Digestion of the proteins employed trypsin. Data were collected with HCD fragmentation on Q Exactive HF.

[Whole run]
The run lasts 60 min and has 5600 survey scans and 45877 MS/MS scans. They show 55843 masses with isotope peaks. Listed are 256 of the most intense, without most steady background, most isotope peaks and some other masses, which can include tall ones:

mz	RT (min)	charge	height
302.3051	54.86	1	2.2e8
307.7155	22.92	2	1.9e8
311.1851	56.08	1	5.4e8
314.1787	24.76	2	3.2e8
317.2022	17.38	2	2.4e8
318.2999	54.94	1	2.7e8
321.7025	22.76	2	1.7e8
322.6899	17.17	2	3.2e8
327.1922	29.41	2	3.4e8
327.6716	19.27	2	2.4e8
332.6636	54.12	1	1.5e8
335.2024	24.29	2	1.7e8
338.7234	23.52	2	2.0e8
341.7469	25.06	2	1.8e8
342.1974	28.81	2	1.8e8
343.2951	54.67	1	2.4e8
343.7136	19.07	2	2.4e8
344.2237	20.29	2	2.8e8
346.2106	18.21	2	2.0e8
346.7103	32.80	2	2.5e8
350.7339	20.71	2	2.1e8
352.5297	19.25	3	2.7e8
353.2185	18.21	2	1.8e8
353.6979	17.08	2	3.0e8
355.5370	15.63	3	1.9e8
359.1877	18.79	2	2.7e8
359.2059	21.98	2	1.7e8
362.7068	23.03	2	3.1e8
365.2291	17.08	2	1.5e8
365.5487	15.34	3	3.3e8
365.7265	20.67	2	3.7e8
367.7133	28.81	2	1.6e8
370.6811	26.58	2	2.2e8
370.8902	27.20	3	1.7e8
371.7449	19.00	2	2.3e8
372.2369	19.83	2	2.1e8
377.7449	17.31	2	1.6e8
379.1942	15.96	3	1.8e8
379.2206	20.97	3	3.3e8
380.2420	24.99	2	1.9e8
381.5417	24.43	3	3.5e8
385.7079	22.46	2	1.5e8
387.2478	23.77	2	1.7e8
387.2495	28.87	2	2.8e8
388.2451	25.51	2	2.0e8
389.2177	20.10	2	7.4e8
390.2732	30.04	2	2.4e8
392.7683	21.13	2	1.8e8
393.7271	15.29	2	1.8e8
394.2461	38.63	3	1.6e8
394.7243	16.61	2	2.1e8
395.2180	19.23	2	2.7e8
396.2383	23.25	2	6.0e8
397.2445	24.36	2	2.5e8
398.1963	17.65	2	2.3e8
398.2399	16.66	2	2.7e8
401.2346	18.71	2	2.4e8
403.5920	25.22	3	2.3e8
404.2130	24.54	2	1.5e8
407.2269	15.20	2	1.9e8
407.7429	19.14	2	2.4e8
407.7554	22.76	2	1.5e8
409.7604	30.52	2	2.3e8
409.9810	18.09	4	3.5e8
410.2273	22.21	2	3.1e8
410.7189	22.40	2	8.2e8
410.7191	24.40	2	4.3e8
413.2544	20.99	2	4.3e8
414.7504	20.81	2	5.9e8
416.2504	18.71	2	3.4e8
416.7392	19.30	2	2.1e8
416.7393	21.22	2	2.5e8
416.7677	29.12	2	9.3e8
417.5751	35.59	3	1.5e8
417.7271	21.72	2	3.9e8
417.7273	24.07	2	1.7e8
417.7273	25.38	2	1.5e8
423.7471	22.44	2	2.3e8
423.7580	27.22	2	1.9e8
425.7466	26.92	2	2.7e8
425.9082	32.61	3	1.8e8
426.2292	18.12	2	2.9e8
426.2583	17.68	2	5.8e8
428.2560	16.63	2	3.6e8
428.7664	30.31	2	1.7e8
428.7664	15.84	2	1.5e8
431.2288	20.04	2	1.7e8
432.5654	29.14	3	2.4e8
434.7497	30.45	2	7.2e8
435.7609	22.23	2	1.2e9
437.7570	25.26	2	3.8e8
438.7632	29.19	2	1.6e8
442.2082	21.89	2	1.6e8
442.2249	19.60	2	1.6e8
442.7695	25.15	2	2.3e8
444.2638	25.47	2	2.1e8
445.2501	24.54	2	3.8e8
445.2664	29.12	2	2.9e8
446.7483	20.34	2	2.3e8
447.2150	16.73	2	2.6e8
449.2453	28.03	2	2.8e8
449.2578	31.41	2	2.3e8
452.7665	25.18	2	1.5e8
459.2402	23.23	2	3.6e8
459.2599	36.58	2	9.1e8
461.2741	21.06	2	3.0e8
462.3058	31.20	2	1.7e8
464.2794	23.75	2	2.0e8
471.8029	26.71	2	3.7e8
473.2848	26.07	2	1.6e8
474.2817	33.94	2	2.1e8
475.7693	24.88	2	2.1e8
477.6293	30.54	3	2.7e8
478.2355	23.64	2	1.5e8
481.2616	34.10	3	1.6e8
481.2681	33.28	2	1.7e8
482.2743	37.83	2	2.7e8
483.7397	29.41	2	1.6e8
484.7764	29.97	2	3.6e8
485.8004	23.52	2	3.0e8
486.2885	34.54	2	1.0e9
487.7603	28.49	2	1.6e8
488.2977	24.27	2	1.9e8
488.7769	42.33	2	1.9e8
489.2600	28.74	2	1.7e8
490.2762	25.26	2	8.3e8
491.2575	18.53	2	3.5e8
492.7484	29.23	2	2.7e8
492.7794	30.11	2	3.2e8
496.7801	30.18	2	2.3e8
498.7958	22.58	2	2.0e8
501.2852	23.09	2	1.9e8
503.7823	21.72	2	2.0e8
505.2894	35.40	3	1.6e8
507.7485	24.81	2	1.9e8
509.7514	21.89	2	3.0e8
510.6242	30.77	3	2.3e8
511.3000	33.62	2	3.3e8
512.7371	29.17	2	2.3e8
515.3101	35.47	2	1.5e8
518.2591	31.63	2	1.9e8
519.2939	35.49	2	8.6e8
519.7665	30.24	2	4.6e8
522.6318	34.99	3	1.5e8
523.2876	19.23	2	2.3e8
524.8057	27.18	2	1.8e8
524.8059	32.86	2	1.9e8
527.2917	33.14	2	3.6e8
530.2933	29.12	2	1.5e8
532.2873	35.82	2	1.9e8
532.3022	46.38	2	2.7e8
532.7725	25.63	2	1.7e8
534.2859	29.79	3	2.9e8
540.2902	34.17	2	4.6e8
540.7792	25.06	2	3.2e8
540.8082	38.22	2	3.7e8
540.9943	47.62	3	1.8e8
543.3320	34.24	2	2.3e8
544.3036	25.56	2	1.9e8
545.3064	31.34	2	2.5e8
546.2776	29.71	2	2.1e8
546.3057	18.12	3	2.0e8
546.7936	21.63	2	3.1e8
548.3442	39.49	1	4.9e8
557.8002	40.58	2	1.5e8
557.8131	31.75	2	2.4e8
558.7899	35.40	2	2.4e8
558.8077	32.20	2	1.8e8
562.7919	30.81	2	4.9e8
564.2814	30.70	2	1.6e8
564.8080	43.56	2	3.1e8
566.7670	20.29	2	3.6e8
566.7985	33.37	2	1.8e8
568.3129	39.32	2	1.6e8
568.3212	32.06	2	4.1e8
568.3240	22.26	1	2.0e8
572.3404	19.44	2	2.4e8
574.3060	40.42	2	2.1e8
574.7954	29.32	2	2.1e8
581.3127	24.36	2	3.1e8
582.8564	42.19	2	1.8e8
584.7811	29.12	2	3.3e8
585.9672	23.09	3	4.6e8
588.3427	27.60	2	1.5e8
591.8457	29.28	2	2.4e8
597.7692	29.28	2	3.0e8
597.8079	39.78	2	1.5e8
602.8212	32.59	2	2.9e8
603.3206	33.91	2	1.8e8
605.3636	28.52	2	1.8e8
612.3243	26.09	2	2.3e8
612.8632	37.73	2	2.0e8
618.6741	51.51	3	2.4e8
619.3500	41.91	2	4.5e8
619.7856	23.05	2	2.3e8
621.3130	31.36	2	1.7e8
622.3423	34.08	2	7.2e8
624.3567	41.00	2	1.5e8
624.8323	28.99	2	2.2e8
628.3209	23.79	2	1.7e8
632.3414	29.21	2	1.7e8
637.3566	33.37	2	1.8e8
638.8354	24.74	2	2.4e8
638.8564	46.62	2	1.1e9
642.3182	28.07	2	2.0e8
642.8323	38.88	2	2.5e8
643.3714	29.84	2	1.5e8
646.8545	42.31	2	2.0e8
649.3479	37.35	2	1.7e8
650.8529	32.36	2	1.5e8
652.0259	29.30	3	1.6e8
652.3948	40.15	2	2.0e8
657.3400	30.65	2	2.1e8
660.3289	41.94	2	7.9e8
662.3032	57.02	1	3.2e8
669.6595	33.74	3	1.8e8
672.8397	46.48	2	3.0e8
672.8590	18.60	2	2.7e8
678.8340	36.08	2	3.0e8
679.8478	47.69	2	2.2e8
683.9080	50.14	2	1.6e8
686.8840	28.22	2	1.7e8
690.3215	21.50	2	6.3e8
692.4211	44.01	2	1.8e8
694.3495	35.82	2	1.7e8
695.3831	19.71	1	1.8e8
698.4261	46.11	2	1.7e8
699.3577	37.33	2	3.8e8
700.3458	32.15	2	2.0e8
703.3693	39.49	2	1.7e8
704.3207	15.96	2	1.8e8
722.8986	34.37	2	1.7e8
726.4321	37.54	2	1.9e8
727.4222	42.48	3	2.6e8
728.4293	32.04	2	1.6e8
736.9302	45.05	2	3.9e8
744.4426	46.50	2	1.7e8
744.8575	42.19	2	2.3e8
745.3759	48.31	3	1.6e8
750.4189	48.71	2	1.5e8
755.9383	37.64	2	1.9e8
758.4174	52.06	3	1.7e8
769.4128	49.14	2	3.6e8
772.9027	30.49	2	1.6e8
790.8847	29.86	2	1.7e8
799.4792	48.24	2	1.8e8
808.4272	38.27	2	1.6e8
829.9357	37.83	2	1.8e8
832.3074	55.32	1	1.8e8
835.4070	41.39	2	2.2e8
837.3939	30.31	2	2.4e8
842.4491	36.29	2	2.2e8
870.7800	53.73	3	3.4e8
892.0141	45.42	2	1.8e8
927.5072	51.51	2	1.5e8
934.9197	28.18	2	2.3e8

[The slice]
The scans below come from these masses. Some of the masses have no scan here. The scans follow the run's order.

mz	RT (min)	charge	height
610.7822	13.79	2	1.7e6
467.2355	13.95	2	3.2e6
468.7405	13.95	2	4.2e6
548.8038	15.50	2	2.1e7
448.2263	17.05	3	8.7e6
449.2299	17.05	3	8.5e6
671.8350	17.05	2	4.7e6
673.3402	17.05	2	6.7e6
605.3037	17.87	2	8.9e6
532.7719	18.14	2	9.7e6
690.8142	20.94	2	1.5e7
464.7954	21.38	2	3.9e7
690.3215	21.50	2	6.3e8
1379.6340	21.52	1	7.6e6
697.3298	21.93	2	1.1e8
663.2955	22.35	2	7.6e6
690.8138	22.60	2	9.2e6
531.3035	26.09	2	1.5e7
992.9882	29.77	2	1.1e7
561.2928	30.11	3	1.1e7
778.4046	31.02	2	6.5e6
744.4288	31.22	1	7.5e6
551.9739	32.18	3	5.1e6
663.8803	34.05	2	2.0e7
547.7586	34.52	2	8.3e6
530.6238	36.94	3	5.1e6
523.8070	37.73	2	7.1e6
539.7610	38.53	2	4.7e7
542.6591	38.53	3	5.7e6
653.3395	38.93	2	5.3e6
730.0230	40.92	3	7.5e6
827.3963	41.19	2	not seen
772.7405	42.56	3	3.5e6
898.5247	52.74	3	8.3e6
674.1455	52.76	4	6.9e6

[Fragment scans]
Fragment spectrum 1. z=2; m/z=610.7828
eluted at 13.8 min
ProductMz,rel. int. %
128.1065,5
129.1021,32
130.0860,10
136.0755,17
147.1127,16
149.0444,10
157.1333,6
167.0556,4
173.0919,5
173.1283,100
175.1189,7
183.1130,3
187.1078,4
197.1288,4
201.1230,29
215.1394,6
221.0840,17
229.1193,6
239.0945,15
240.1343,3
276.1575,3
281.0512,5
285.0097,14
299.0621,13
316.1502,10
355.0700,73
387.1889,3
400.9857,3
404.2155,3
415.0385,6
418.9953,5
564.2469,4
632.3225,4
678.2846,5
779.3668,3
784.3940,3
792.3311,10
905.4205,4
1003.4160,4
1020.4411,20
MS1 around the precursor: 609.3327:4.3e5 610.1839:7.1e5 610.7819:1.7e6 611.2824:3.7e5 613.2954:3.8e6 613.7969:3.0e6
Fragment matches: y1-H2O at 129.1021, y1-NH3 at 130.0860, y1 at 147.1127, a2 at 173.1283, b2-H2O at 183.1130, b2 at 201.1230, DL internal at 229.1193, y2 at 276.1575, b3 at 316.1502, y3-NH3 at 387.1889, y3 at 404.2155, y4 at 564.2469, y5 at 678.2846, y6 at 792.3311, y7 at 905.4205, y8-NH3 at 1003.4160, y8 at 1020.4411
Hits:
1. TVDLNNC(cam)QEK (prob. 99%)

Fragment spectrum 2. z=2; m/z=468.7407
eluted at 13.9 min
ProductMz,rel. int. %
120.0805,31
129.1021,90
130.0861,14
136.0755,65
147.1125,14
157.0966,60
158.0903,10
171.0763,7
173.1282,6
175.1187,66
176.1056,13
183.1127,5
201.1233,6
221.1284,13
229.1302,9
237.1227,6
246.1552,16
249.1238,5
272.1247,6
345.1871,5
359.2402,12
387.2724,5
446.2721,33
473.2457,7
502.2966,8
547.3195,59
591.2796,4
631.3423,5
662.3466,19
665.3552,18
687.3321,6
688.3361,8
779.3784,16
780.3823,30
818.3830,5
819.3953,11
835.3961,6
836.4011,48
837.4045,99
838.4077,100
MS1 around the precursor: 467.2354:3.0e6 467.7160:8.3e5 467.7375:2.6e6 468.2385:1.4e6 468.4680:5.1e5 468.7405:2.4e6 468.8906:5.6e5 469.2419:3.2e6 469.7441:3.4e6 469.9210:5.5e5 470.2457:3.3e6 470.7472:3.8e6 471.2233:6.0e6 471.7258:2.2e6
Fragment matches: a2 at 129.1021, b2 at 157.0966, y1-NH3 at 158.0903, SL-CO internal at 173.1282, y1 at 175.1187, SL-H2O internal at 183.1127, SL internal at 201.1233, y2-NH3 at 229.1302, y2 at 246.1552, b3 at 272.1247, y3 at 359.2402, y4 at 446.2721, y5 at 547.3195, y6 at 662.3466
Hits:
1. VGDDTSLAR at M+3 (prob. 99%)

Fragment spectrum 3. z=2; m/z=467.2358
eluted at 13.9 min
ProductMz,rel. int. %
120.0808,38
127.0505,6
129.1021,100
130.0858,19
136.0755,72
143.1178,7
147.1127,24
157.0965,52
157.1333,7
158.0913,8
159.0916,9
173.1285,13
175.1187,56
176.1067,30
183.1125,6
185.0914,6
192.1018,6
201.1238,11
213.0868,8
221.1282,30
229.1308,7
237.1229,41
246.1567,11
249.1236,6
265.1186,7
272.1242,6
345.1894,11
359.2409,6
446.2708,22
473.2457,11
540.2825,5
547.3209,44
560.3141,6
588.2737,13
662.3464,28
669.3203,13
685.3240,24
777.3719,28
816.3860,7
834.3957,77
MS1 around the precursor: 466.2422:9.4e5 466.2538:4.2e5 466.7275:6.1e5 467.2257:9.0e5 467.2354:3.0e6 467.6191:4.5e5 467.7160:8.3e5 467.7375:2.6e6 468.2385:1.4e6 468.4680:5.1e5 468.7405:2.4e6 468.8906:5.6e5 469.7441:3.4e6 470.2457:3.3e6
Fragment matches: a2 at 129.1021, b2 at 157.0965, y1-NH3 at 158.0913, SL-CO internal at 173.1285, y1 at 175.1187, SL-H2O internal at 183.1125, SL internal at 201.1238, y2-NH3 at 229.1308, y2 at 246.1567, b3 at 272.1242, y3 at 359.2409, y4 at 446.2708, y5 at 547.3209, y6 at 662.3464, y7 at 777.3719, y8-H2O at 816.3860, y8 at 834.3957
Hits:
1. VGDDTSLAR (prob. 99%)

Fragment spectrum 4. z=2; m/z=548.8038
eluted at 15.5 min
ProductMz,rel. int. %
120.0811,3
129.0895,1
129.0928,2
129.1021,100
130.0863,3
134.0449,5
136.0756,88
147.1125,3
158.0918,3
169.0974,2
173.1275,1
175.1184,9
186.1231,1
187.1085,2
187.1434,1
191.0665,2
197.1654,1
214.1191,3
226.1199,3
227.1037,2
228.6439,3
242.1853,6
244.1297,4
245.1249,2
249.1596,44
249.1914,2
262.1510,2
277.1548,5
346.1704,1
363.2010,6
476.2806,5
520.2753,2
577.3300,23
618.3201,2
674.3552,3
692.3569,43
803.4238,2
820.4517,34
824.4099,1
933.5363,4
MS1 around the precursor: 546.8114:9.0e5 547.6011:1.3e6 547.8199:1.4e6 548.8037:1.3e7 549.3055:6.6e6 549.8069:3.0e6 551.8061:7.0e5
Fragment matches: imm(Y) at 136.0756, y1-NH3 at 158.0918, y1 at 175.1184, LK internal at 242.1853, KD internal at 244.1297, y2-NH3 at 245.1249, a2 at 249.1596, y2 at 262.1510, b2 at 277.1548, y3-NH3 at 346.1704, y3 at 363.2010, y4 at 476.2806, b4 at 520.2753, y5 at 577.3300, y6 at 692.3569, y7-NH3 at 803.4238, y7 at 820.4517, y8 at 933.5363
Hits:
1. YLKDTITSR (prob. 99%)

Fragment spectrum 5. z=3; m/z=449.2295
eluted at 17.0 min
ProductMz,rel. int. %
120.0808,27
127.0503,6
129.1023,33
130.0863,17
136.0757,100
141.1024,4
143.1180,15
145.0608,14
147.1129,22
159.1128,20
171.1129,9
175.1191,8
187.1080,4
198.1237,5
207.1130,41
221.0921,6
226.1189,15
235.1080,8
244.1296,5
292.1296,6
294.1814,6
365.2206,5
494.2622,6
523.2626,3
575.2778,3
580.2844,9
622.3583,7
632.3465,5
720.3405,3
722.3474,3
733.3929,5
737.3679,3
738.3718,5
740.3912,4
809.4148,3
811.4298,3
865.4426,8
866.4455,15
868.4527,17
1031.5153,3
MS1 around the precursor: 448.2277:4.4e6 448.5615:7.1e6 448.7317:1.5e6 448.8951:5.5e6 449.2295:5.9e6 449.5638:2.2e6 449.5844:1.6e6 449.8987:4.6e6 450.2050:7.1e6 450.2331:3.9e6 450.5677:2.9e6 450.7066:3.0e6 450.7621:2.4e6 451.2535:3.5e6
Fragment matches: imm(F) at 120.0808, b2-H2O at 127.0503, y1-H2O at 129.1023, y1-NH3 at 130.0863, imm(Y) at 136.0757, VA-CO internal at 143.1180, b2 at 145.0608, y1 at 147.1129, SV-CO internal at 159.1128, VA internal at 171.1129, SV internal at 187.1080, AY-CO internal at 207.1130, YG internal at 221.0921, b3-H2O at 226.1189, AY internal at 235.1080, b3 at 244.1296, AYG internal at 292.1296, y2 at 294.1814, y3 at 365.2206, y4 at 494.2622, y5 at 622.3583, y8 at 865.4426, y8 13C at 866.4455
Hits:
1. GSVAYGADKEAFK at M+3 (prob. 99%)

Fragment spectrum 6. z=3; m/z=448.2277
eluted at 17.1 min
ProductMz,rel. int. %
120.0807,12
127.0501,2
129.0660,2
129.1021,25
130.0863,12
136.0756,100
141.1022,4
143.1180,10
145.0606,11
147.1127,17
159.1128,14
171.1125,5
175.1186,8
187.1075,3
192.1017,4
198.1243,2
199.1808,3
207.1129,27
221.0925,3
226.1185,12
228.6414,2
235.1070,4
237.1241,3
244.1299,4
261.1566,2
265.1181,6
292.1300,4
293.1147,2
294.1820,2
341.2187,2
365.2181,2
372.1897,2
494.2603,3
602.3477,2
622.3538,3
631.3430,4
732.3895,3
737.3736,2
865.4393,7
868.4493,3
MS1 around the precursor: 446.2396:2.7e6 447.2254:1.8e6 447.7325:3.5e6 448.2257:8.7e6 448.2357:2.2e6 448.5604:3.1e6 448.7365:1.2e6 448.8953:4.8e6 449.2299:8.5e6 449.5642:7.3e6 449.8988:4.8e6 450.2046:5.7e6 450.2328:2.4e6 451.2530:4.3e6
Fragment matches: imm(F) at 120.0807, b2-H2O at 127.0501, GA internal at 129.0660, y1-H2O at 129.1021, y1-NH3 at 130.0863, imm(Y) at 136.0756, VA-CO internal at 143.1180, b2 at 145.0606, y1 at 147.1127, SV-CO internal at 159.1128, VA internal at 171.1125, SV internal at 187.1075, AY-CO internal at 207.1129, YG internal at 221.0925, b3-H2O at 226.1185, AY internal at 235.1070, b3 at 244.1299, AYG internal at 292.1300, y2 at 294.1820, y3 at 365.2181, GADK internal at 372.1897, y4 at 494.2603, y5 at 622.3538, y8 at 865.4393
Hits:
1. GSVAYGADKEAFK (prob. 99%)

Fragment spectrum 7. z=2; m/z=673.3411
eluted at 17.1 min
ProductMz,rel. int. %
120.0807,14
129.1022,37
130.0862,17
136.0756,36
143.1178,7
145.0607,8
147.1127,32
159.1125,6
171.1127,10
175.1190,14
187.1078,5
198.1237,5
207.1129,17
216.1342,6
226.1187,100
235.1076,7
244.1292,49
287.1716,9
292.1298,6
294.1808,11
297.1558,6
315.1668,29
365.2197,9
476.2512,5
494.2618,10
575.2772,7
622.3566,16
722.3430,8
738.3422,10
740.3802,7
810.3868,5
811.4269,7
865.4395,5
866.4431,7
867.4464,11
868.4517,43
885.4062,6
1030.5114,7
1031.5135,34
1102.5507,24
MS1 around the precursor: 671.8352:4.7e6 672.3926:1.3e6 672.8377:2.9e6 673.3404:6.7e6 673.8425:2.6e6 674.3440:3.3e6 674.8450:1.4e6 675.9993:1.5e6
Fragment matches: imm(F) at 120.0807, y1-H2O at 129.1022, y1-NH3 at 130.0862, imm(Y) at 136.0756, VA-CO internal at 143.1178, b2 at 145.0607, y1 at 147.1127, SV-CO internal at 159.1125, VA internal at 171.1127, SV internal at 187.1078, AY-CO internal at 207.1129, a3 at 216.1342, b3-H2O at 226.1187, AY internal at 235.1076, b3 at 244.1292, a4 at 287.1716, AYG internal at 292.1298, y2 at 294.1808, b4-H2O at 297.1558, b4 at 315.1668, y3 at 365.2197, y4-H2O at 476.2512, y4 at 494.2618, y5 at 622.3566, y8 at 865.4395, y8 13C at 866.4431, y8 13C2 at 867.4464, y8 13C3 at 868.4517
Hits:
1. GSVAYGADKEAFK at M+3 (prob. 99%)

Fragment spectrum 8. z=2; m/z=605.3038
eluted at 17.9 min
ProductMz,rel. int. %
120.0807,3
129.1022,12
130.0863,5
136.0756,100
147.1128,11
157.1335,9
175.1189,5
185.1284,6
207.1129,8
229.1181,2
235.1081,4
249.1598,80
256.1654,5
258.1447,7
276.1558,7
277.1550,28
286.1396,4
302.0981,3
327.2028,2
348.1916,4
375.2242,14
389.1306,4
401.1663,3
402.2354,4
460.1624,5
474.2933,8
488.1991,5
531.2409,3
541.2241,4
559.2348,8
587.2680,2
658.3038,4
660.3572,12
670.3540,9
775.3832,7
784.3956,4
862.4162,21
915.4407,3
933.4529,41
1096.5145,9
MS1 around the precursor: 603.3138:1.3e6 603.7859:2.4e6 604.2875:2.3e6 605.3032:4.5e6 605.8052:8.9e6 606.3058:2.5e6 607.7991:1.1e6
Fragment matches: y1-H2O at 129.1022, y1-NH3 at 130.0863, imm(Y) at 136.0756, y1 at 147.1128, YA-CO internal at 207.1129, EV internal at 229.1181, YA internal at 235.1081, a2 at 249.1598, y2-H2O at 258.1447, y2 at 276.1558, b2 at 277.1550, GEV internal at 286.1396, DGE internal at 302.0981, b3 at 348.1916, y3 at 375.2242, SDGE internal at 389.1306, DGEV internal at 401.1663, y4 at 474.2933, y6 at 660.3572, y7 at 775.3832, y8 at 862.4162, y9-H2O at 915.4407, y9 at 933.4529, y10 at 1096.5145
Hits:
1. LYASDGEVVEK (prob. 99%)

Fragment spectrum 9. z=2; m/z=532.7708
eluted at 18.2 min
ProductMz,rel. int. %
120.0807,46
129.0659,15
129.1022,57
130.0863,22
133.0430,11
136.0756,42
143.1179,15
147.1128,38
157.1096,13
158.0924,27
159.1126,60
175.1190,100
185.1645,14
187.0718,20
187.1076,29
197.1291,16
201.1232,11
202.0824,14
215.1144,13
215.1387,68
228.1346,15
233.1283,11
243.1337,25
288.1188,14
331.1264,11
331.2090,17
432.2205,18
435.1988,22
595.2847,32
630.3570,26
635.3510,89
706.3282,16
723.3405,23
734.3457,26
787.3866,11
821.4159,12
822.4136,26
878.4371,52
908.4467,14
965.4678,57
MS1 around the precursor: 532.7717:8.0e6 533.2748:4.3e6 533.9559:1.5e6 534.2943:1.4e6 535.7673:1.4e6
Fragment matches: imm(Y) at 136.0756, y1-H2O at 157.1096, y1-NH3 at 158.0924, a2 at 159.1126, y1 at 175.1190, GE internal at 187.0718, b2 at 187.1076, LS internal at 201.1232, SGG internal at 202.0824, SGGE internal at 331.1264, y5 at 635.3510, y7 at 821.4159, y8 at 878.4371, y9 at 965.4678
Hits:
1. VSGGEPYLSR (prob. 99%)

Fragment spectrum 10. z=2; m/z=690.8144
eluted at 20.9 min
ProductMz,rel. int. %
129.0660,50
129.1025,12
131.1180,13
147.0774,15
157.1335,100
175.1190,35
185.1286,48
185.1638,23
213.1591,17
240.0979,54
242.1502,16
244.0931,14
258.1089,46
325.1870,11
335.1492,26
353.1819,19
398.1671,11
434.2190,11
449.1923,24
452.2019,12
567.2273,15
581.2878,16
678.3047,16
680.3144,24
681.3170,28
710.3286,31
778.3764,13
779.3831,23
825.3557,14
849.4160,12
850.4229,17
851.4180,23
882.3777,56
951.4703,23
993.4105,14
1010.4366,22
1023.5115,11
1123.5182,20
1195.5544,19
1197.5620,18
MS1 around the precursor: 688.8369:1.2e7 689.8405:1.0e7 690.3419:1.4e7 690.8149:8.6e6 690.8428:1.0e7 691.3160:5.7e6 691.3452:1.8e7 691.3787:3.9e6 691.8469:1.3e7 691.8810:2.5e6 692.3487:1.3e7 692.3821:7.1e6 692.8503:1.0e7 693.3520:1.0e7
Fragment matches: y1 at 175.1190, b2-H2O at 240.0979, b2 at 258.1089, y2 at 335.1492, b3-H2O at 353.1819, y3 at 434.2190, y4 at 581.2878, y5 at 710.3286, y6 at 825.3557, y7 at 882.3777, y8-NH3 at 993.4105, y8 at 1010.4366, y9 at 1123.5182
Hits:
1. EQLQGN(deam)EFVC(cam)R (prob. 99%)

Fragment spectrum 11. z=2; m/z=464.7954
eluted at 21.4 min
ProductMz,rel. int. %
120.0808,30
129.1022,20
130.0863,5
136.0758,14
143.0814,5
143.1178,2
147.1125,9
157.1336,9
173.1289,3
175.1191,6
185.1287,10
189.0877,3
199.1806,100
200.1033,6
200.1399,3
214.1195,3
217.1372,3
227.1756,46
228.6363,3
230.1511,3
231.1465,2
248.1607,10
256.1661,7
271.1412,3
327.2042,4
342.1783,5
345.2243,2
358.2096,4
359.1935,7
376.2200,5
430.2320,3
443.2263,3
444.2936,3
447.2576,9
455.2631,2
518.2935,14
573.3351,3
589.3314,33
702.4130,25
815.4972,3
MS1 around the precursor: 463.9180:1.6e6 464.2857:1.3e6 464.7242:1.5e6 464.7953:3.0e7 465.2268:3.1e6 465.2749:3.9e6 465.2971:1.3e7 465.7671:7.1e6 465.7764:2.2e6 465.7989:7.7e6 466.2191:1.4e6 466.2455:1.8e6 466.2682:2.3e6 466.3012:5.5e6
Fragment matches: y1-H2O at 129.1022, y1-NH3 at 130.0863, AA internal at 143.0814, y1 at 147.1125, IA-CO internal at 157.1336, IA internal at 185.1287, a2 at 199.1806, AQ internal at 200.1033, AAA internal at 214.1195, b2 at 227.1756, y2-H2O at 230.1511, y2 at 248.1607, IAA internal at 256.1661, AAQ internal at 271.1412, IAAA internal at 327.2042, AAAQ internal at 342.1783, y3-H2O at 358.2096, y3-NH3 at 359.1935, y3 at 376.2200, y4-NH3 at 430.2320, y4 at 447.2576, y5 at 518.2935, y6 at 589.3314, y7 at 702.4130, y8 at 815.4972
Hits:
1. LLIAAAQTK (prob. 99%)

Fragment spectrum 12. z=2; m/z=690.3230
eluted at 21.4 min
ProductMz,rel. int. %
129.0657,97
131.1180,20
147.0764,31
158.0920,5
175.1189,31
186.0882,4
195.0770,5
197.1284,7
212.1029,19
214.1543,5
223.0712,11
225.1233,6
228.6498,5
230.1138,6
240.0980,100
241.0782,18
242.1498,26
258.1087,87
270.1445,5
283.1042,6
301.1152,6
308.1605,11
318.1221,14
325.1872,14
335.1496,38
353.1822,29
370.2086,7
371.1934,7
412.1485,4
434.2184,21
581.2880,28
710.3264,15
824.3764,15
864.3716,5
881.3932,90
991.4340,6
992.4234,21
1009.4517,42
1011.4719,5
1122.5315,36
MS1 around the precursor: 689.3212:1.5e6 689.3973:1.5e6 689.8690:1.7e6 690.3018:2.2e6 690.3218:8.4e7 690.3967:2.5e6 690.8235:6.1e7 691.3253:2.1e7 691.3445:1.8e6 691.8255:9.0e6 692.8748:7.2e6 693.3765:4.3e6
Relative to scan 10, this peptide measures about 0.98 Da lighter. The peaks in common include scan 10's b2, y1, y2, y3, y4 and y5. Shifted by that mass: that scan's y6 to 824.3764, y7 to 881.3932, y8 to 1009.4517, y9 to 1122.5315.
Fragment matches: y1-NH3 at 158.0920, y1 at 175.1189, QG internal at 186.0882, QL-CO internal at 214.1543, a2 at 230.1138, b2-H2O at 240.0980, QL internal at 242.1498, b2 at 258.1087, GNE-H2O internal at 283.1042, GNE internal at 301.1152, y2-NH3 at 318.1221, y2 at 335.1496, b3-H2O at 353.1822, QLQ internal at 370.2086, b3 at 371.1934, y3 at 434.2184, y4 at 581.2880, y5 at 710.3264, y6 at 824.3764, y7-NH3 at 864.3716, y7 at 881.3932, y8-H2O at 991.4340, y8-NH3 at 992.4234, y8 at 1009.4517, y9 at 1122.5315
Hits:
1. EQLQGNEFVC(cam)R (prob. 99%)

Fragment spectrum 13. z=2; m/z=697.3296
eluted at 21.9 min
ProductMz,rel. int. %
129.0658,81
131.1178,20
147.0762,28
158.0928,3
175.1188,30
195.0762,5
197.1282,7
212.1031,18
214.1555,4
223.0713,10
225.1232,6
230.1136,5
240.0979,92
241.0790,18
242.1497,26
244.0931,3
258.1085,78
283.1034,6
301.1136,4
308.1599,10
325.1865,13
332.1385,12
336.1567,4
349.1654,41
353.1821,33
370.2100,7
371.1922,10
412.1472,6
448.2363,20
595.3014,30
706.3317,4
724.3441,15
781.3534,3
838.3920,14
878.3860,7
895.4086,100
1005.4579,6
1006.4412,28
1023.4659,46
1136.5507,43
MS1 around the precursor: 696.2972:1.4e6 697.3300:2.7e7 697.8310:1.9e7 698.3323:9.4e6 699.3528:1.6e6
Relative to scan 12, this peptide measures about 14.01 Da heavier. Shared peaks include that scan's b2, b3 and y1. Shifted by that mass: that scan's y2 to 349.1654, y3 to 448.2363, y4 to 595.3014, y5 to 724.3441, y6 to 838.3920.
Fragment matches: y1-NH3 at 158.0928, y1 at 175.1188, QL-CO internal at 214.1555, a2 at 230.1136, b2-H2O at 240.0979, b2-NH3 at 241.0790, QL internal at 242.1497, NE internal at 244.0931, b2 at 258.1085, GNE-H2O internal at 283.1034, GNE internal at 301.1136, y2-NH3 at 332.1385, y2 at 349.1654, b3-H2O at 353.1821, QLQ internal at 370.2100, b3 at 371.1922, y3 at 448.2363, y4 at 595.3014, y5-H2O at 706.3317, y5 at 724.3441, b7-H2O at 781.3534, y6 at 838.3920, y7-NH3 at 878.3860, y7 at 895.4086, y8-H2O at 1005.4579, y8-NH3 at 1006.4412, y8 at 1023.4659, y9 at 1136.5507
Hits:
1. EQLQGNEFVC(pam)R (prob. 90%)

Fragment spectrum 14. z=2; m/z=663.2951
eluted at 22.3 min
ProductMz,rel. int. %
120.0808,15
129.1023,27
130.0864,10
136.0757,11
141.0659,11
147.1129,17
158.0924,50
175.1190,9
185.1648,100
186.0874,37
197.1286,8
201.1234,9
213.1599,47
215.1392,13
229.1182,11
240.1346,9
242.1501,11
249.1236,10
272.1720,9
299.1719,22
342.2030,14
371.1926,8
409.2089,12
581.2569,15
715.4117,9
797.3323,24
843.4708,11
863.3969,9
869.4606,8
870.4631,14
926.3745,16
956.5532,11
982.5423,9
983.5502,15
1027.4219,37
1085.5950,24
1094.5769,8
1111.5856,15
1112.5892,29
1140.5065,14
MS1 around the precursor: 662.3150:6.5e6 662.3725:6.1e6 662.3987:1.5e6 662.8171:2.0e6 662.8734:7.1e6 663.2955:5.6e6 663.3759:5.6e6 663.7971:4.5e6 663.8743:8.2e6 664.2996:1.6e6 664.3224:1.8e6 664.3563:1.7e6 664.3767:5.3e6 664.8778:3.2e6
Fragment matches: imm(F) at 120.0808, y1-H2O at 129.1023, y1-NH3 at 130.0864, y1 at 147.1129, a2 at 158.0924, b2 at 186.0874, b3 at 299.1719, y3 at 409.2089, y5 at 581.2569, y7 at 797.3323, y8 at 926.3745, y9 at 1027.4219, y10 at 1140.5065
Hits:
1. NALTESEGDFDK (prob. 99%)

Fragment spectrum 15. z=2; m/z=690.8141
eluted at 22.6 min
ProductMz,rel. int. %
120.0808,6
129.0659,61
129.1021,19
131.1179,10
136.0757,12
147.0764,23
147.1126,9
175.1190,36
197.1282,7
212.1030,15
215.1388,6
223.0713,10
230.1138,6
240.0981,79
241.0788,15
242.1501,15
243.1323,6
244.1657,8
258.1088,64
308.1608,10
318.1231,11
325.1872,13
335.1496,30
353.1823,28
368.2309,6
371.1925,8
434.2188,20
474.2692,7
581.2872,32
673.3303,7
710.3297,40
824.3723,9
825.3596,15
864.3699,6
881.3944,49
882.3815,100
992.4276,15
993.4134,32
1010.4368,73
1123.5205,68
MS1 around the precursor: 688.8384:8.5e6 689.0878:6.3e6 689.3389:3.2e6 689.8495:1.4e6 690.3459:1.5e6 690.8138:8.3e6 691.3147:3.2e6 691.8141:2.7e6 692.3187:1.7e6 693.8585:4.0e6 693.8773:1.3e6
Same precursor as scan 10, but 2 min later. Shared peaks include that scan's y2, y3, y4, y5, y6, y7, y8 and y9.
Fragment matches: imm(F) at 120.0808, y1 at 175.1190, a2 at 230.1138, b2-H2O at 240.0981, b2-NH3 at 241.0788, QL internal at 242.1501, b2 at 258.1088, y2-NH3 at 318.1231, y2 at 335.1496, b3-H2O at 353.1823, b3 at 371.1925, y3 at 434.2188, y4 at 581.2872, y5 at 710.3297, y6 at 825.3596, y7-H2O at 864.3699, y7 at 882.3815, y8-H2O at 992.4276, y8-NH3 at 993.4134, y8 at 1010.4368, y9 at 1123.5205
Hits:
1. EQLQGN(deam)EFVC(cam)R (prob. 90%)
2. EQLQ(deam)GNEFVC(cam)R (prob. 10%)
The fragments leave the site open.

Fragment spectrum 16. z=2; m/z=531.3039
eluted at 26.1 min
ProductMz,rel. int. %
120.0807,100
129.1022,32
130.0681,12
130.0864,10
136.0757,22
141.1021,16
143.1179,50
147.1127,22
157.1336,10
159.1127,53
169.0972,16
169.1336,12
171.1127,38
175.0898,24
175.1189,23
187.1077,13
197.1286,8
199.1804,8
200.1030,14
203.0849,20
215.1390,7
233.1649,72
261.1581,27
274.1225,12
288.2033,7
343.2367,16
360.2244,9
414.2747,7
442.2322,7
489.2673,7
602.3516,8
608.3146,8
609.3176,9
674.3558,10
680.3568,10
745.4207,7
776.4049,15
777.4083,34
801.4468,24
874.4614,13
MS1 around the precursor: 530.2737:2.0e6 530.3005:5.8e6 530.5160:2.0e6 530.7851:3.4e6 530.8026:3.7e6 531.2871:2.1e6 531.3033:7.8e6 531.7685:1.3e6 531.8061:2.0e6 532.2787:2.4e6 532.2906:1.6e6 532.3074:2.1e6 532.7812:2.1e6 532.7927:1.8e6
Fragment matches: imm(F) at 120.0807, y1-H2O at 129.1022, y1-NH3 at 130.0864, y1 at 147.1127, a2 at 233.1649, b2 at 261.1581, y3 at 360.2244, AQLE internal at 442.2322, y4 at 489.2673, y5 at 602.3516, b7 at 801.4468
Hits:
1. FIAQLEVNK (prob. 99%)

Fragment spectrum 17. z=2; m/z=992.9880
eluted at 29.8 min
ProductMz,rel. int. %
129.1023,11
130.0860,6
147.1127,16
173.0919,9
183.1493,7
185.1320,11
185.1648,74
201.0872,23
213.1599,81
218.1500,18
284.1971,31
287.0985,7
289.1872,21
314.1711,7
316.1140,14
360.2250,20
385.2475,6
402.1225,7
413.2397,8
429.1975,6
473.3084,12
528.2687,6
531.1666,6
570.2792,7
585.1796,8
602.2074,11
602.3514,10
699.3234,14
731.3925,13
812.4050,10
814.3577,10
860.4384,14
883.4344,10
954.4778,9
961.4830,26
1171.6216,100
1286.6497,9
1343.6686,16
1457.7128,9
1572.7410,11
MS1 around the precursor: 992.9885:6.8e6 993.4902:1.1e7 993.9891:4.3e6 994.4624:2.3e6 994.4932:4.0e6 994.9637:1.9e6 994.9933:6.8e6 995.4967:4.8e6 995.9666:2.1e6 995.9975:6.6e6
Fragment matches: y1-H2O at 129.1023, y1-NH3 at 130.0860, y1 at 147.1127, AE-CO internal at 173.0919, a2 at 185.1648, AE internal at 201.0872, b2 at 213.1599, y2 at 218.1500, b3 at 284.1971, DNG internal at 287.0985, y3 at 289.1872, LAE internal at 314.1711, AED internal at 316.1140, y4 at 360.2250, a4 at 385.2475, DNGD internal at 402.1225, b4 at 413.2397, LAED internal at 429.1975, y5 at 473.3084, b5 at 528.2687, PLTEE internal at 570.2792, y6 at 602.3514, PLTEEE internal at 699.3234, y7 at 731.3925, b8 at 814.3577, y8 at 860.4384, y9 at 961.4830, y11 at 1171.6216, y12 at 1286.6497, y13 at 1343.6686, y14 at 1457.7128, y15 at 1572.7410
Hits:
1. VLAEDNGDPLTEEELAAAK (prob. 99%)

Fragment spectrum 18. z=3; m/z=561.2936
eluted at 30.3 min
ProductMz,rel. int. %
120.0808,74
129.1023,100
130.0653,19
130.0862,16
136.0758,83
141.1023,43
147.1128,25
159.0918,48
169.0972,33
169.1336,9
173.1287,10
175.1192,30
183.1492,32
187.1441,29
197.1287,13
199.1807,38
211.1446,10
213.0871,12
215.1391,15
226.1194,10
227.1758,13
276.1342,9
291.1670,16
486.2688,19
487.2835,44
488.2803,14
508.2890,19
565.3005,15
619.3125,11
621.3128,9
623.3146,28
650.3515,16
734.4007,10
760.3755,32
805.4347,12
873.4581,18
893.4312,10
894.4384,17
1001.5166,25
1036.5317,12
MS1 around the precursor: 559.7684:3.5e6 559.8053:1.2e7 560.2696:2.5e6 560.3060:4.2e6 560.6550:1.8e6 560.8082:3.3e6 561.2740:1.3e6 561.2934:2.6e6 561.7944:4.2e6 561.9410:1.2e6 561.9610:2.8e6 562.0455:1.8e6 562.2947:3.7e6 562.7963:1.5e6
Fragment matches: imm(F) at 120.0808, a2 at 141.1023, b2 at 169.0972, y1 at 175.1192, y4 at 508.2890, y5 at 623.3146, y6 at 760.3755, y7 at 873.4581, y9 at 1001.5166
Hits:
1. APLGVDQGALHDFSVR (prob. 99%)

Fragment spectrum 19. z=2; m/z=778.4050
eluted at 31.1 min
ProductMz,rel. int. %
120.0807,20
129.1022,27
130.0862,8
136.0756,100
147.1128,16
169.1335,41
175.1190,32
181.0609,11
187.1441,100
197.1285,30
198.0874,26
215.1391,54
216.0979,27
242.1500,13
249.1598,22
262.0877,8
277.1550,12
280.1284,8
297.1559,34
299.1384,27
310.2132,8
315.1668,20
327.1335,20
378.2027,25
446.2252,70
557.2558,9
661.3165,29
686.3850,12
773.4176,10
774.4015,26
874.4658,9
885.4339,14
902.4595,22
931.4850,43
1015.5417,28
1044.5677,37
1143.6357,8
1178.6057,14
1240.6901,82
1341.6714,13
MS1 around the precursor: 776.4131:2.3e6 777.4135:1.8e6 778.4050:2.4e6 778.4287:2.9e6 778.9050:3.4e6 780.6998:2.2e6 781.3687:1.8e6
Fragment matches: y1-H2O at 129.1022, y1-NH3 at 130.0862, imm(Y) at 136.0756, y1 at 147.1128, a2 at 187.1441, b2-H2O at 197.1285, SQ-H2O internal at 198.0874, b2 at 215.1391, SQ internal at 216.0979, LQ internal at 242.1500, IY-CO internal at 249.1598, IY internal at 277.1550, YY-CO internal at 299.1384, YY internal at 327.1335, b3 at 378.2027, y4 at 446.2252, y5-NH3 at 557.2558, y6 at 661.3165, y7 at 774.4015, y8-NH3 at 885.4339, y8 at 902.4595, y9 at 1015.5417, y10 at 1178.6057, y11 at 1341.6714
Hits:
1. TIYYLQISQPSDK (prob. 99%)

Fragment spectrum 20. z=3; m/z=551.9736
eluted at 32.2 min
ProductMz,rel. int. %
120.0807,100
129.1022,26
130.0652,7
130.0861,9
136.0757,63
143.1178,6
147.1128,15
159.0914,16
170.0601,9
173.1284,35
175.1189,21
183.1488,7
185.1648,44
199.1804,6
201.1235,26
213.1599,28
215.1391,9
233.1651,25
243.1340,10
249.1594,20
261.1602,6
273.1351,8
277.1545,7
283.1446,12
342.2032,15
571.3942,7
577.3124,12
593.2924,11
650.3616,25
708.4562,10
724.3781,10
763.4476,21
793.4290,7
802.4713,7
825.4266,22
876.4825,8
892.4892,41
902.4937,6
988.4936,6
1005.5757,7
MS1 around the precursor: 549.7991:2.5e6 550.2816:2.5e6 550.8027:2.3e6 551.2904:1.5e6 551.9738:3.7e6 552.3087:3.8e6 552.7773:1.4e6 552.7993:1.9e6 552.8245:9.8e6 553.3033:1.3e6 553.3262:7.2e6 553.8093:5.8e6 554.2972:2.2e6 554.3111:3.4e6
Fragment matches: imm(F) at 120.0807, y1 at 175.1189, a2 at 233.1651, b2 at 261.1602, y5 at 571.3942, y6 at 708.4562
Hits:
1. FITNGDANLHLVLAR (prob. 90%)

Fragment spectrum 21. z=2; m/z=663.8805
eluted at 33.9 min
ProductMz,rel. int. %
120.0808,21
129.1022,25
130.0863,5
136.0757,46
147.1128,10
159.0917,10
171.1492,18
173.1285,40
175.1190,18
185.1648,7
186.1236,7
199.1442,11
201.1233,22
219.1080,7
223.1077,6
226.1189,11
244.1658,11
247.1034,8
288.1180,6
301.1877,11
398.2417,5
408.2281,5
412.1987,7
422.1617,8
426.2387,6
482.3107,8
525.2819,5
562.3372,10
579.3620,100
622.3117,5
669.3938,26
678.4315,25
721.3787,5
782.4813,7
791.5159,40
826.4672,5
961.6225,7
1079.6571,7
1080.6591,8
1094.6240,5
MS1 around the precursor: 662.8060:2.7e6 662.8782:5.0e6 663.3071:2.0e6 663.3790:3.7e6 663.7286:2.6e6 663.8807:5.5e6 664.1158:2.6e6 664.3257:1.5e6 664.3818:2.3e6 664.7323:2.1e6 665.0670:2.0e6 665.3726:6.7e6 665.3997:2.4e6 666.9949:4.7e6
Fragment matches: -
Hits: unknown

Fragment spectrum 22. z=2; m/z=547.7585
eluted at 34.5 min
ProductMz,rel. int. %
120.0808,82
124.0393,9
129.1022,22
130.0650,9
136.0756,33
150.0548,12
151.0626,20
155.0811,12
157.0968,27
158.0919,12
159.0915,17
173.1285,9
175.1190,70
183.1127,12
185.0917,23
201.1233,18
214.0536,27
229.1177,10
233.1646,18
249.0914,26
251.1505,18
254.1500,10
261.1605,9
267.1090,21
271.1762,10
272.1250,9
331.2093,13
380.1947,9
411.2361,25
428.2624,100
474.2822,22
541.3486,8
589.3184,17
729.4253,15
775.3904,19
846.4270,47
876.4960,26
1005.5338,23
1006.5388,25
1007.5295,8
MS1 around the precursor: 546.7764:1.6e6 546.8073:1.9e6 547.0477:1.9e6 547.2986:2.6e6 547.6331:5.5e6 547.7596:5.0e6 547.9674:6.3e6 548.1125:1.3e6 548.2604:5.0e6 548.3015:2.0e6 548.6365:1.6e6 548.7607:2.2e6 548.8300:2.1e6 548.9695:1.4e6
Fragment matches: y1-NH3 at 158.0919, imm(W) at 159.0915, y1 at 175.1190, b2-CH4SO at 185.0917, b2 at 249.0914, y2-NH3 at 271.1762, y3 at 474.2822, y4 at 589.3184, y5 at 775.3904, y6 at 846.4270
Hits:
1. TM(ox)AWDWIR (prob. 99%)

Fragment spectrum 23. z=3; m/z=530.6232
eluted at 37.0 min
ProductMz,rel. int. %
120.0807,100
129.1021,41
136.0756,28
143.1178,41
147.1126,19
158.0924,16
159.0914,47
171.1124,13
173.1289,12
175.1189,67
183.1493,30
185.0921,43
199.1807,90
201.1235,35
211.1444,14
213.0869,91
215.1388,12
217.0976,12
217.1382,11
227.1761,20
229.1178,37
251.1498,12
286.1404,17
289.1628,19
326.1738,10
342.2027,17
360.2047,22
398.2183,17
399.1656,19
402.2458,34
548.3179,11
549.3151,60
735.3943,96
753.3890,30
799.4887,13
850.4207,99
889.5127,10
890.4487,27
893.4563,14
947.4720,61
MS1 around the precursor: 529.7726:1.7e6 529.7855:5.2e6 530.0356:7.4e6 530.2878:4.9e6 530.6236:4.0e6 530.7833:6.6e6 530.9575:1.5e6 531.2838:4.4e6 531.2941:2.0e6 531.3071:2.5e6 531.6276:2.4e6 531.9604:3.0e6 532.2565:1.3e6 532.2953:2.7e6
Fragment matches: imm(Y) at 136.0756, y1-NH3 at 158.0924, y1 at 175.1189, a2 at 199.1807, b2 at 227.1761, y2 at 289.1628, b3 at 342.2027, y6 at 753.3890, y7 at 890.4487
Hits:
1. LLDLMIHSIYTNR at M+1 (prob. 99%)

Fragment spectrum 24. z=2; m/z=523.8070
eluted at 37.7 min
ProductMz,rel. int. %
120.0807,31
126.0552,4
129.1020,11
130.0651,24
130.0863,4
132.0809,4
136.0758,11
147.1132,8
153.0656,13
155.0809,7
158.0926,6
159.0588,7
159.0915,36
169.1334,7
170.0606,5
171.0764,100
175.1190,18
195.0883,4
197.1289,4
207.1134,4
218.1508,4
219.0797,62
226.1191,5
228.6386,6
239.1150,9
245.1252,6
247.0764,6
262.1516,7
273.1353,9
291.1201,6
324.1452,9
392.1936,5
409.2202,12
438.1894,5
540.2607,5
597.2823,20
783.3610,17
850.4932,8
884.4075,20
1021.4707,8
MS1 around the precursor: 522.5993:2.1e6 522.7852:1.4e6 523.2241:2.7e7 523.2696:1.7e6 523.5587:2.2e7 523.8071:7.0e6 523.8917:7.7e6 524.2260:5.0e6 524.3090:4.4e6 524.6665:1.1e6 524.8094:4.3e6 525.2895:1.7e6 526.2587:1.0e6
Fragment matches: imm(F) at 120.0807, y1-H2O at 129.1020, y1-NH3 at 130.0863, y1 at 147.1132, a2 at 169.1334, b2 at 197.1289, y2 at 218.1508, y8 at 850.4932
Hits:
1. VPGALMFLAK (prob. 90%)
Likely also present: DMNWHTWGMFSR, charge 3, m/z 523.22; its peaks: y1 at 175.1190, b2 at 247.0764, y2 at 262.1516, y3 at 409.2202, y4 at 540.2607, y5 at 597.2823, y6 at 783.3610, y7 at 884.4075, y8 at 1021.4707

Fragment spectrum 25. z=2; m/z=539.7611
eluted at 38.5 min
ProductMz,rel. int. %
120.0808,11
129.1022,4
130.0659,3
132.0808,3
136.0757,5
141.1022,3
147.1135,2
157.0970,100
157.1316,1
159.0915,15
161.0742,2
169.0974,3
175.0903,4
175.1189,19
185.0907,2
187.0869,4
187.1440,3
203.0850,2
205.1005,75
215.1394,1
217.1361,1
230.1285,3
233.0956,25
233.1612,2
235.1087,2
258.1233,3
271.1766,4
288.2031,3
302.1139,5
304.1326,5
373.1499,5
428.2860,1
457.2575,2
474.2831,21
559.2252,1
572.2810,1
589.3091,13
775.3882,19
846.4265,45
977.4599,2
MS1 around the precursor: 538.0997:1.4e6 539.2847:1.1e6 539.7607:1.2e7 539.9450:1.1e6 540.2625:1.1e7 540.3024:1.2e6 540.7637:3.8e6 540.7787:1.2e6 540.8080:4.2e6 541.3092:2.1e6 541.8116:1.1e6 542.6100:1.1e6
Relative to scan 22, this peptide measures about 15.99 Da lighter. Recurring here: scan 22's y1, y3, y4, y5 and y6. Shifted by that mass: scan 22's b2 to 233.0956.
Fragment matches: imm(W) at 159.0915, MA-CO internal at 175.0903, y1 at 175.1189, MA internal at 203.0850, a2 at 205.1005, AW-CO internal at 230.1285, b2 at 233.0956, AW internal at 258.1233, y2-NH3 at 271.1766, y2 at 288.2031, WD internal at 302.1139, b3 at 304.1326, AWD internal at 373.1499, y3-NH3 at 457.2575, y3 at 474.2831, y4-NH3 at 572.2810, y4 at 589.3091, y5 at 775.3882, y6 at 846.4265, y7 at 977.4599
Hits:
1. TMAWDWIR (prob. 99%)

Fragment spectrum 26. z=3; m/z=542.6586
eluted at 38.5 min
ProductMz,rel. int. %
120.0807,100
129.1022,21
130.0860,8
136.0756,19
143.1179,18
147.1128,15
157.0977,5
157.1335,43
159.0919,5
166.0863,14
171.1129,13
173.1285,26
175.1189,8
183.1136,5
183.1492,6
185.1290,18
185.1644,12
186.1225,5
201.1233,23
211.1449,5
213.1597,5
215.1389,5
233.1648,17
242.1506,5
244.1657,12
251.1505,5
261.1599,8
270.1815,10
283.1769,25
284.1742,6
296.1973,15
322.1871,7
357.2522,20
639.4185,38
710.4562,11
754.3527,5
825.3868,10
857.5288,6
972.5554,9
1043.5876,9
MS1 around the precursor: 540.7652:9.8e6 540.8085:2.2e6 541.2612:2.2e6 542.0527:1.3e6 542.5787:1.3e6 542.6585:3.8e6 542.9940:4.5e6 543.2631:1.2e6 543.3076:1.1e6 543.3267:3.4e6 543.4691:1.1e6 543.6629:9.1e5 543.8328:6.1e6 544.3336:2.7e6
Fragment matches: imm(F) at 120.0807, y1-H2O at 129.1022, y1-NH3 at 130.0860, GL-CO internal at 143.1179, y1 at 147.1128, VG internal at 157.0977, LA-CO internal at 157.1335, GL internal at 171.1129, a2 at 173.1285, b2-H2O at 183.1136, PL-CO internal at 183.1492, LA internal at 185.1290, IV-CO internal at 185.1644, GK internal at 186.1225, b2 at 201.1233, PL internal at 211.1449, IV internal at 213.1597, GLA internal at 242.1506, IVG internal at 270.1815, PGK internal at 283.1769, b3-H2O at 296.1973, y3 at 357.2522, y6 at 639.4185, y7 at 710.4562, y8 at 857.5288, y9 at 972.5554, y10 at 1043.5876
Hits:
1. LSIVGLADFAPGKPLK (prob. 99%)

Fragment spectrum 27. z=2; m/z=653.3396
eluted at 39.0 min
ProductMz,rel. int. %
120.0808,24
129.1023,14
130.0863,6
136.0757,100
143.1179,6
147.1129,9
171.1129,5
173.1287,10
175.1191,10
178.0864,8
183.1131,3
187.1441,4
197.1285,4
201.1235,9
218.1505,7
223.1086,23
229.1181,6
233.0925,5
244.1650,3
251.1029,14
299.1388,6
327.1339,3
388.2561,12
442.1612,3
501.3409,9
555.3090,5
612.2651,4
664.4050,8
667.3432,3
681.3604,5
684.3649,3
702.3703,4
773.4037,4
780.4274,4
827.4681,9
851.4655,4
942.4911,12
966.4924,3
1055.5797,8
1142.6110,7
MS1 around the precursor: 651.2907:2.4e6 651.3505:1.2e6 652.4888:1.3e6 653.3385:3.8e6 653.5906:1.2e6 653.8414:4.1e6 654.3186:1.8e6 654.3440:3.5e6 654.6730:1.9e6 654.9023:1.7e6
Fragment matches: y1-H2O at 129.1023, y1-NH3 at 130.0863, imm(Y) at 136.0757, LG-CO internal at 143.1179, y1 at 147.1129, LG internal at 171.1129, y2-NH3 at 201.1235, y2 at 218.1505, a2 at 223.1086, LD internal at 229.1181, b2-H2O at 233.0925, b2 at 251.1029, YY-CO internal at 299.1388, YY internal at 327.1339, y4 at 388.2561, DYY internal at 442.1612, y5 at 501.3409, y6 at 664.4050, y7 at 827.4681, y8 at 942.4911, y9 at 1055.5797, y10 at 1142.6110
Hits:
1. YSLDYYLGLAK (prob. 99%)

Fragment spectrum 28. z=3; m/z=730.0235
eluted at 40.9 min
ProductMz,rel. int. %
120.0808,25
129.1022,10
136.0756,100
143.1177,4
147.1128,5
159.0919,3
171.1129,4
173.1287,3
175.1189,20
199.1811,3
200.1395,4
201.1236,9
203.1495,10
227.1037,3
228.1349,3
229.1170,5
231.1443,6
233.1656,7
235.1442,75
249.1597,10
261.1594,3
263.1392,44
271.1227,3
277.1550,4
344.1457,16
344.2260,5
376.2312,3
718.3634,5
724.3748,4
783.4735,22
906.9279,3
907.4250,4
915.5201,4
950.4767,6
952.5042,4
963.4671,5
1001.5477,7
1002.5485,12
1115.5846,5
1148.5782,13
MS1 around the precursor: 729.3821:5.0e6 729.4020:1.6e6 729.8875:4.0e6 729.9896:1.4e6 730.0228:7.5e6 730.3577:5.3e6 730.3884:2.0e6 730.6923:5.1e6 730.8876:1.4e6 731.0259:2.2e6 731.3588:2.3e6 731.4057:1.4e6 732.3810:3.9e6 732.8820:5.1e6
Fragment matches: imm(F) at 120.0808, imm(Y) at 136.0756, y1 at 175.1189, PE internal at 227.1037, LF-CO internal at 233.1656, a2 at 235.1442, YL-CO internal at 249.1597, LF internal at 261.1594, b2 at 263.1392, YL internal at 277.1550, y12^2+ at 718.3634, y6 at 724.3748, y15^2+ at 906.9279, y15^2+ 13C at 907.4250, y8 at 950.4767, y16^2+ at 963.4671, y10 at 1148.5782
Hits:
1. VYLFDDMRPTPEMSFAIR (prob. 90%)

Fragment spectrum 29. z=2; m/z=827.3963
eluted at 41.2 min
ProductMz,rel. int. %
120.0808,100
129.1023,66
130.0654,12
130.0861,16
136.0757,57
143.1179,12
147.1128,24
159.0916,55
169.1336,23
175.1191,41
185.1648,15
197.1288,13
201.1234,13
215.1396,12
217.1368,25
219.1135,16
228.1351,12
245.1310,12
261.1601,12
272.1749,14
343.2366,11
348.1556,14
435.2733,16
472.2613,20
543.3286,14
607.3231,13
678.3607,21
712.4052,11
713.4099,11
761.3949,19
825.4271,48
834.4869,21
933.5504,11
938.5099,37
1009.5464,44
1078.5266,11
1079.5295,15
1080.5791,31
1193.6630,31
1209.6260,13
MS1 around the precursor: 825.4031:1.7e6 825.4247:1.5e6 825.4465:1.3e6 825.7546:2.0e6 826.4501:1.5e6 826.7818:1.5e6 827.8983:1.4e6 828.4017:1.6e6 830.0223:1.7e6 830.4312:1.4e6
Fragment matches: imm(F) at 120.0808, y1 at 175.1191, y3 at 435.2733, y5 at 607.3231, y6 at 678.3607, y7 at 825.4271, y8 at 938.5099, y9 at 1009.5464, y10 at 1080.5791, y11 at 1209.6260
Hits:
1. GGTGGDEAAIFAGDLFR (prob. 99%)

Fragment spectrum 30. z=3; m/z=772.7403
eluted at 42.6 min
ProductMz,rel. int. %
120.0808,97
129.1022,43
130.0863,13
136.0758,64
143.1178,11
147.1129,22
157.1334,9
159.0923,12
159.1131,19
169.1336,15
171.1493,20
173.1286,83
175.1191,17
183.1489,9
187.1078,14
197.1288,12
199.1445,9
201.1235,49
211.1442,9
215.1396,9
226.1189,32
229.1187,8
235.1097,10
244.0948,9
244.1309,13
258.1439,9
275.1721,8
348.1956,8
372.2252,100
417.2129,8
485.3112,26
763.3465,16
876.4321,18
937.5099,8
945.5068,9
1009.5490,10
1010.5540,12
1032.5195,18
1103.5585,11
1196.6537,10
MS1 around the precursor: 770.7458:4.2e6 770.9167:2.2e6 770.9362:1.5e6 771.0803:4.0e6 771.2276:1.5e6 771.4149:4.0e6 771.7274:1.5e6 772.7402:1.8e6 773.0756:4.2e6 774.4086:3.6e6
Fragment matches: y1-H2O at 129.1022, y1-NH3 at 130.0863, imm(Y) at 136.0758, y1 at 147.1129, a2 at 159.1131, b2 at 187.1078, b3-H2O at 226.1189, b3 at 244.1309, y7 at 763.3465, y8 at 876.4321, b10 at 937.5099, y10 at 1032.5195, y11 at 1103.5585
Hits:
1. SVGIVANQPAYLAGVLDIDASDK (prob. 90%)

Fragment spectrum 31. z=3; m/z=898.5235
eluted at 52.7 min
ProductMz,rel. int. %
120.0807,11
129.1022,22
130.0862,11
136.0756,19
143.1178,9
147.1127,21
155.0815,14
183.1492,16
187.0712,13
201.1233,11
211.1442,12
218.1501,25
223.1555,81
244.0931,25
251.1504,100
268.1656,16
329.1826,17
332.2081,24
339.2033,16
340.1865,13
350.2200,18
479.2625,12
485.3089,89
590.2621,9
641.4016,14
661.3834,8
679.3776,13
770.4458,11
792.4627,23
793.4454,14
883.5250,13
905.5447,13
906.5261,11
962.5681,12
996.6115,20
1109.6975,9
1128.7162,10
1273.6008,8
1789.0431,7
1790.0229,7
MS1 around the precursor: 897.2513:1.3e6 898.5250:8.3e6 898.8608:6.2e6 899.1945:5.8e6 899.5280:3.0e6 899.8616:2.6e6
Fragment matches: y1-H2O at 129.1022, y1-NH3 at 130.0862, y1 at 147.1127, PG internal at 155.0815, EG internal at 187.0712, y2-NH3 at 201.1233, y2 at 218.1501, a2 at 223.1555, b2 at 251.1504, PGL internal at 268.1656, b3-H2O at 332.2081, PGLA internal at 339.2033, b3 at 350.2200, b4 at 479.2625, y5 at 485.3089, y7 at 641.4016, b6 at 679.3776, y8 at 770.4458, b7 at 792.4627, y9 at 883.5250, b8 at 905.5447, b9 at 962.5681, y10 at 996.6115, y11 at 1109.6975
Hits:
1. HLVESLLIGLLSDGHILLEGVPGLAK (prob. 99%)

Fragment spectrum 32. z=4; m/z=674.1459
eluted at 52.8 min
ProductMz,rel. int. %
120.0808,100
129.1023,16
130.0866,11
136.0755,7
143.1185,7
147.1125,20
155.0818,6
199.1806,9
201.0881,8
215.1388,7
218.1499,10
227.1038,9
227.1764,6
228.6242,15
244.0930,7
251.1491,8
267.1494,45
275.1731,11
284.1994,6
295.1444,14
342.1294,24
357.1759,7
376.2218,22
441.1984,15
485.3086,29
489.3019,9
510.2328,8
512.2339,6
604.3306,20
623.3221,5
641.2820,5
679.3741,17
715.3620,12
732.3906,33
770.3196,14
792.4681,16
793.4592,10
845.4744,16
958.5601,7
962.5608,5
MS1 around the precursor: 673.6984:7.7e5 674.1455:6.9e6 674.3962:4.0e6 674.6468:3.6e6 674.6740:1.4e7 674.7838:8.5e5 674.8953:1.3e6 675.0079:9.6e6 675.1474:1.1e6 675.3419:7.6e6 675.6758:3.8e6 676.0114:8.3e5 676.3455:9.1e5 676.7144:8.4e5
Same neutral mass as scan 31, in a different charge state and at about the same time. The peaks in common include that scan's b2, b6, b7, b9, y1, y2 and y5.
Fragment matches: y1-H2O at 129.1023, y1-NH3 at 130.0866, y1 at 147.1125, y2 at 218.1499, b2 at 251.1491, y5 at 485.3086, b6 at 679.3741, b7 at 792.4681, b9 at 962.5608
Hits:
1. HLVESLLIGLLSDGHILLEGVPGLAK (prob. 90%)

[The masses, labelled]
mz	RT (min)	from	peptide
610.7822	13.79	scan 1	TVDLNNC(cam)QEK
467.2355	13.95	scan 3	VGDDTSLAR
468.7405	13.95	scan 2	VGDDTSLAR at M+3
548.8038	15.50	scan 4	YLKDTITSR
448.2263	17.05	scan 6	GSVAYGADKEAFK
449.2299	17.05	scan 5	GSVAYGADKEAFK at M+3
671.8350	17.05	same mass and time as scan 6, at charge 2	GSVAYGADKEAFK
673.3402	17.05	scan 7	GSVAYGADKEAFK at M+3
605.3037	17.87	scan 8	LYASDGEVVEK
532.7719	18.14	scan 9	VSGGEPYLSR
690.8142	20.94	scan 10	EQLQGN(deam)EFVC(cam)R
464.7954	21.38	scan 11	LLIAAAQTK
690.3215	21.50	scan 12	EQLQGNEFVC(cam)R
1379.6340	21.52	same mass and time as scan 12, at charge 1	EQLQGNEFVC(cam)R
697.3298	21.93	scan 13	EQLQGNEFVC(pam)R
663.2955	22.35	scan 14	NALTESEGDFDK
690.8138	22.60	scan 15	EQLQGN(deam)EFVC(cam)R (site uncertain)
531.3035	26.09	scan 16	FIAQLEVNK
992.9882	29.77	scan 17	VLAEDNGDPLTEEELAAAK
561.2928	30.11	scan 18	APLGVDQGALHDFSVR
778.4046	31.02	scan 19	TIYYLQISQPSDK
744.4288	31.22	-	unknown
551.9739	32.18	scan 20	FITNGDANLHLVLAR
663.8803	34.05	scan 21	unknown
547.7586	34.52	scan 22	TM(ox)AWDWIR
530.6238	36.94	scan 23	LLDLMIHSIYTNR at M+1
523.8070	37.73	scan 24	VPGALMFLAK
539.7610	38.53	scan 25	TMAWDWIR
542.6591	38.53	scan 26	LSIVGLADFAPGKPLK
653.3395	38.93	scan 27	YSLDYYLGLAK
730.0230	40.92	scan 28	VYLFDDMRPTPEMSFAIR
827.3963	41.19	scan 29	GGTGGDEAAIFAGDLFR
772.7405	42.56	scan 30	SVGIVANQPAYLAGVLDIDASDK
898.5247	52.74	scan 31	HLVESLLIGLLSDGHILLEGVPGLAK
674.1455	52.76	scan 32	HLVESLLIGLLSDGHILLEGVPGLAK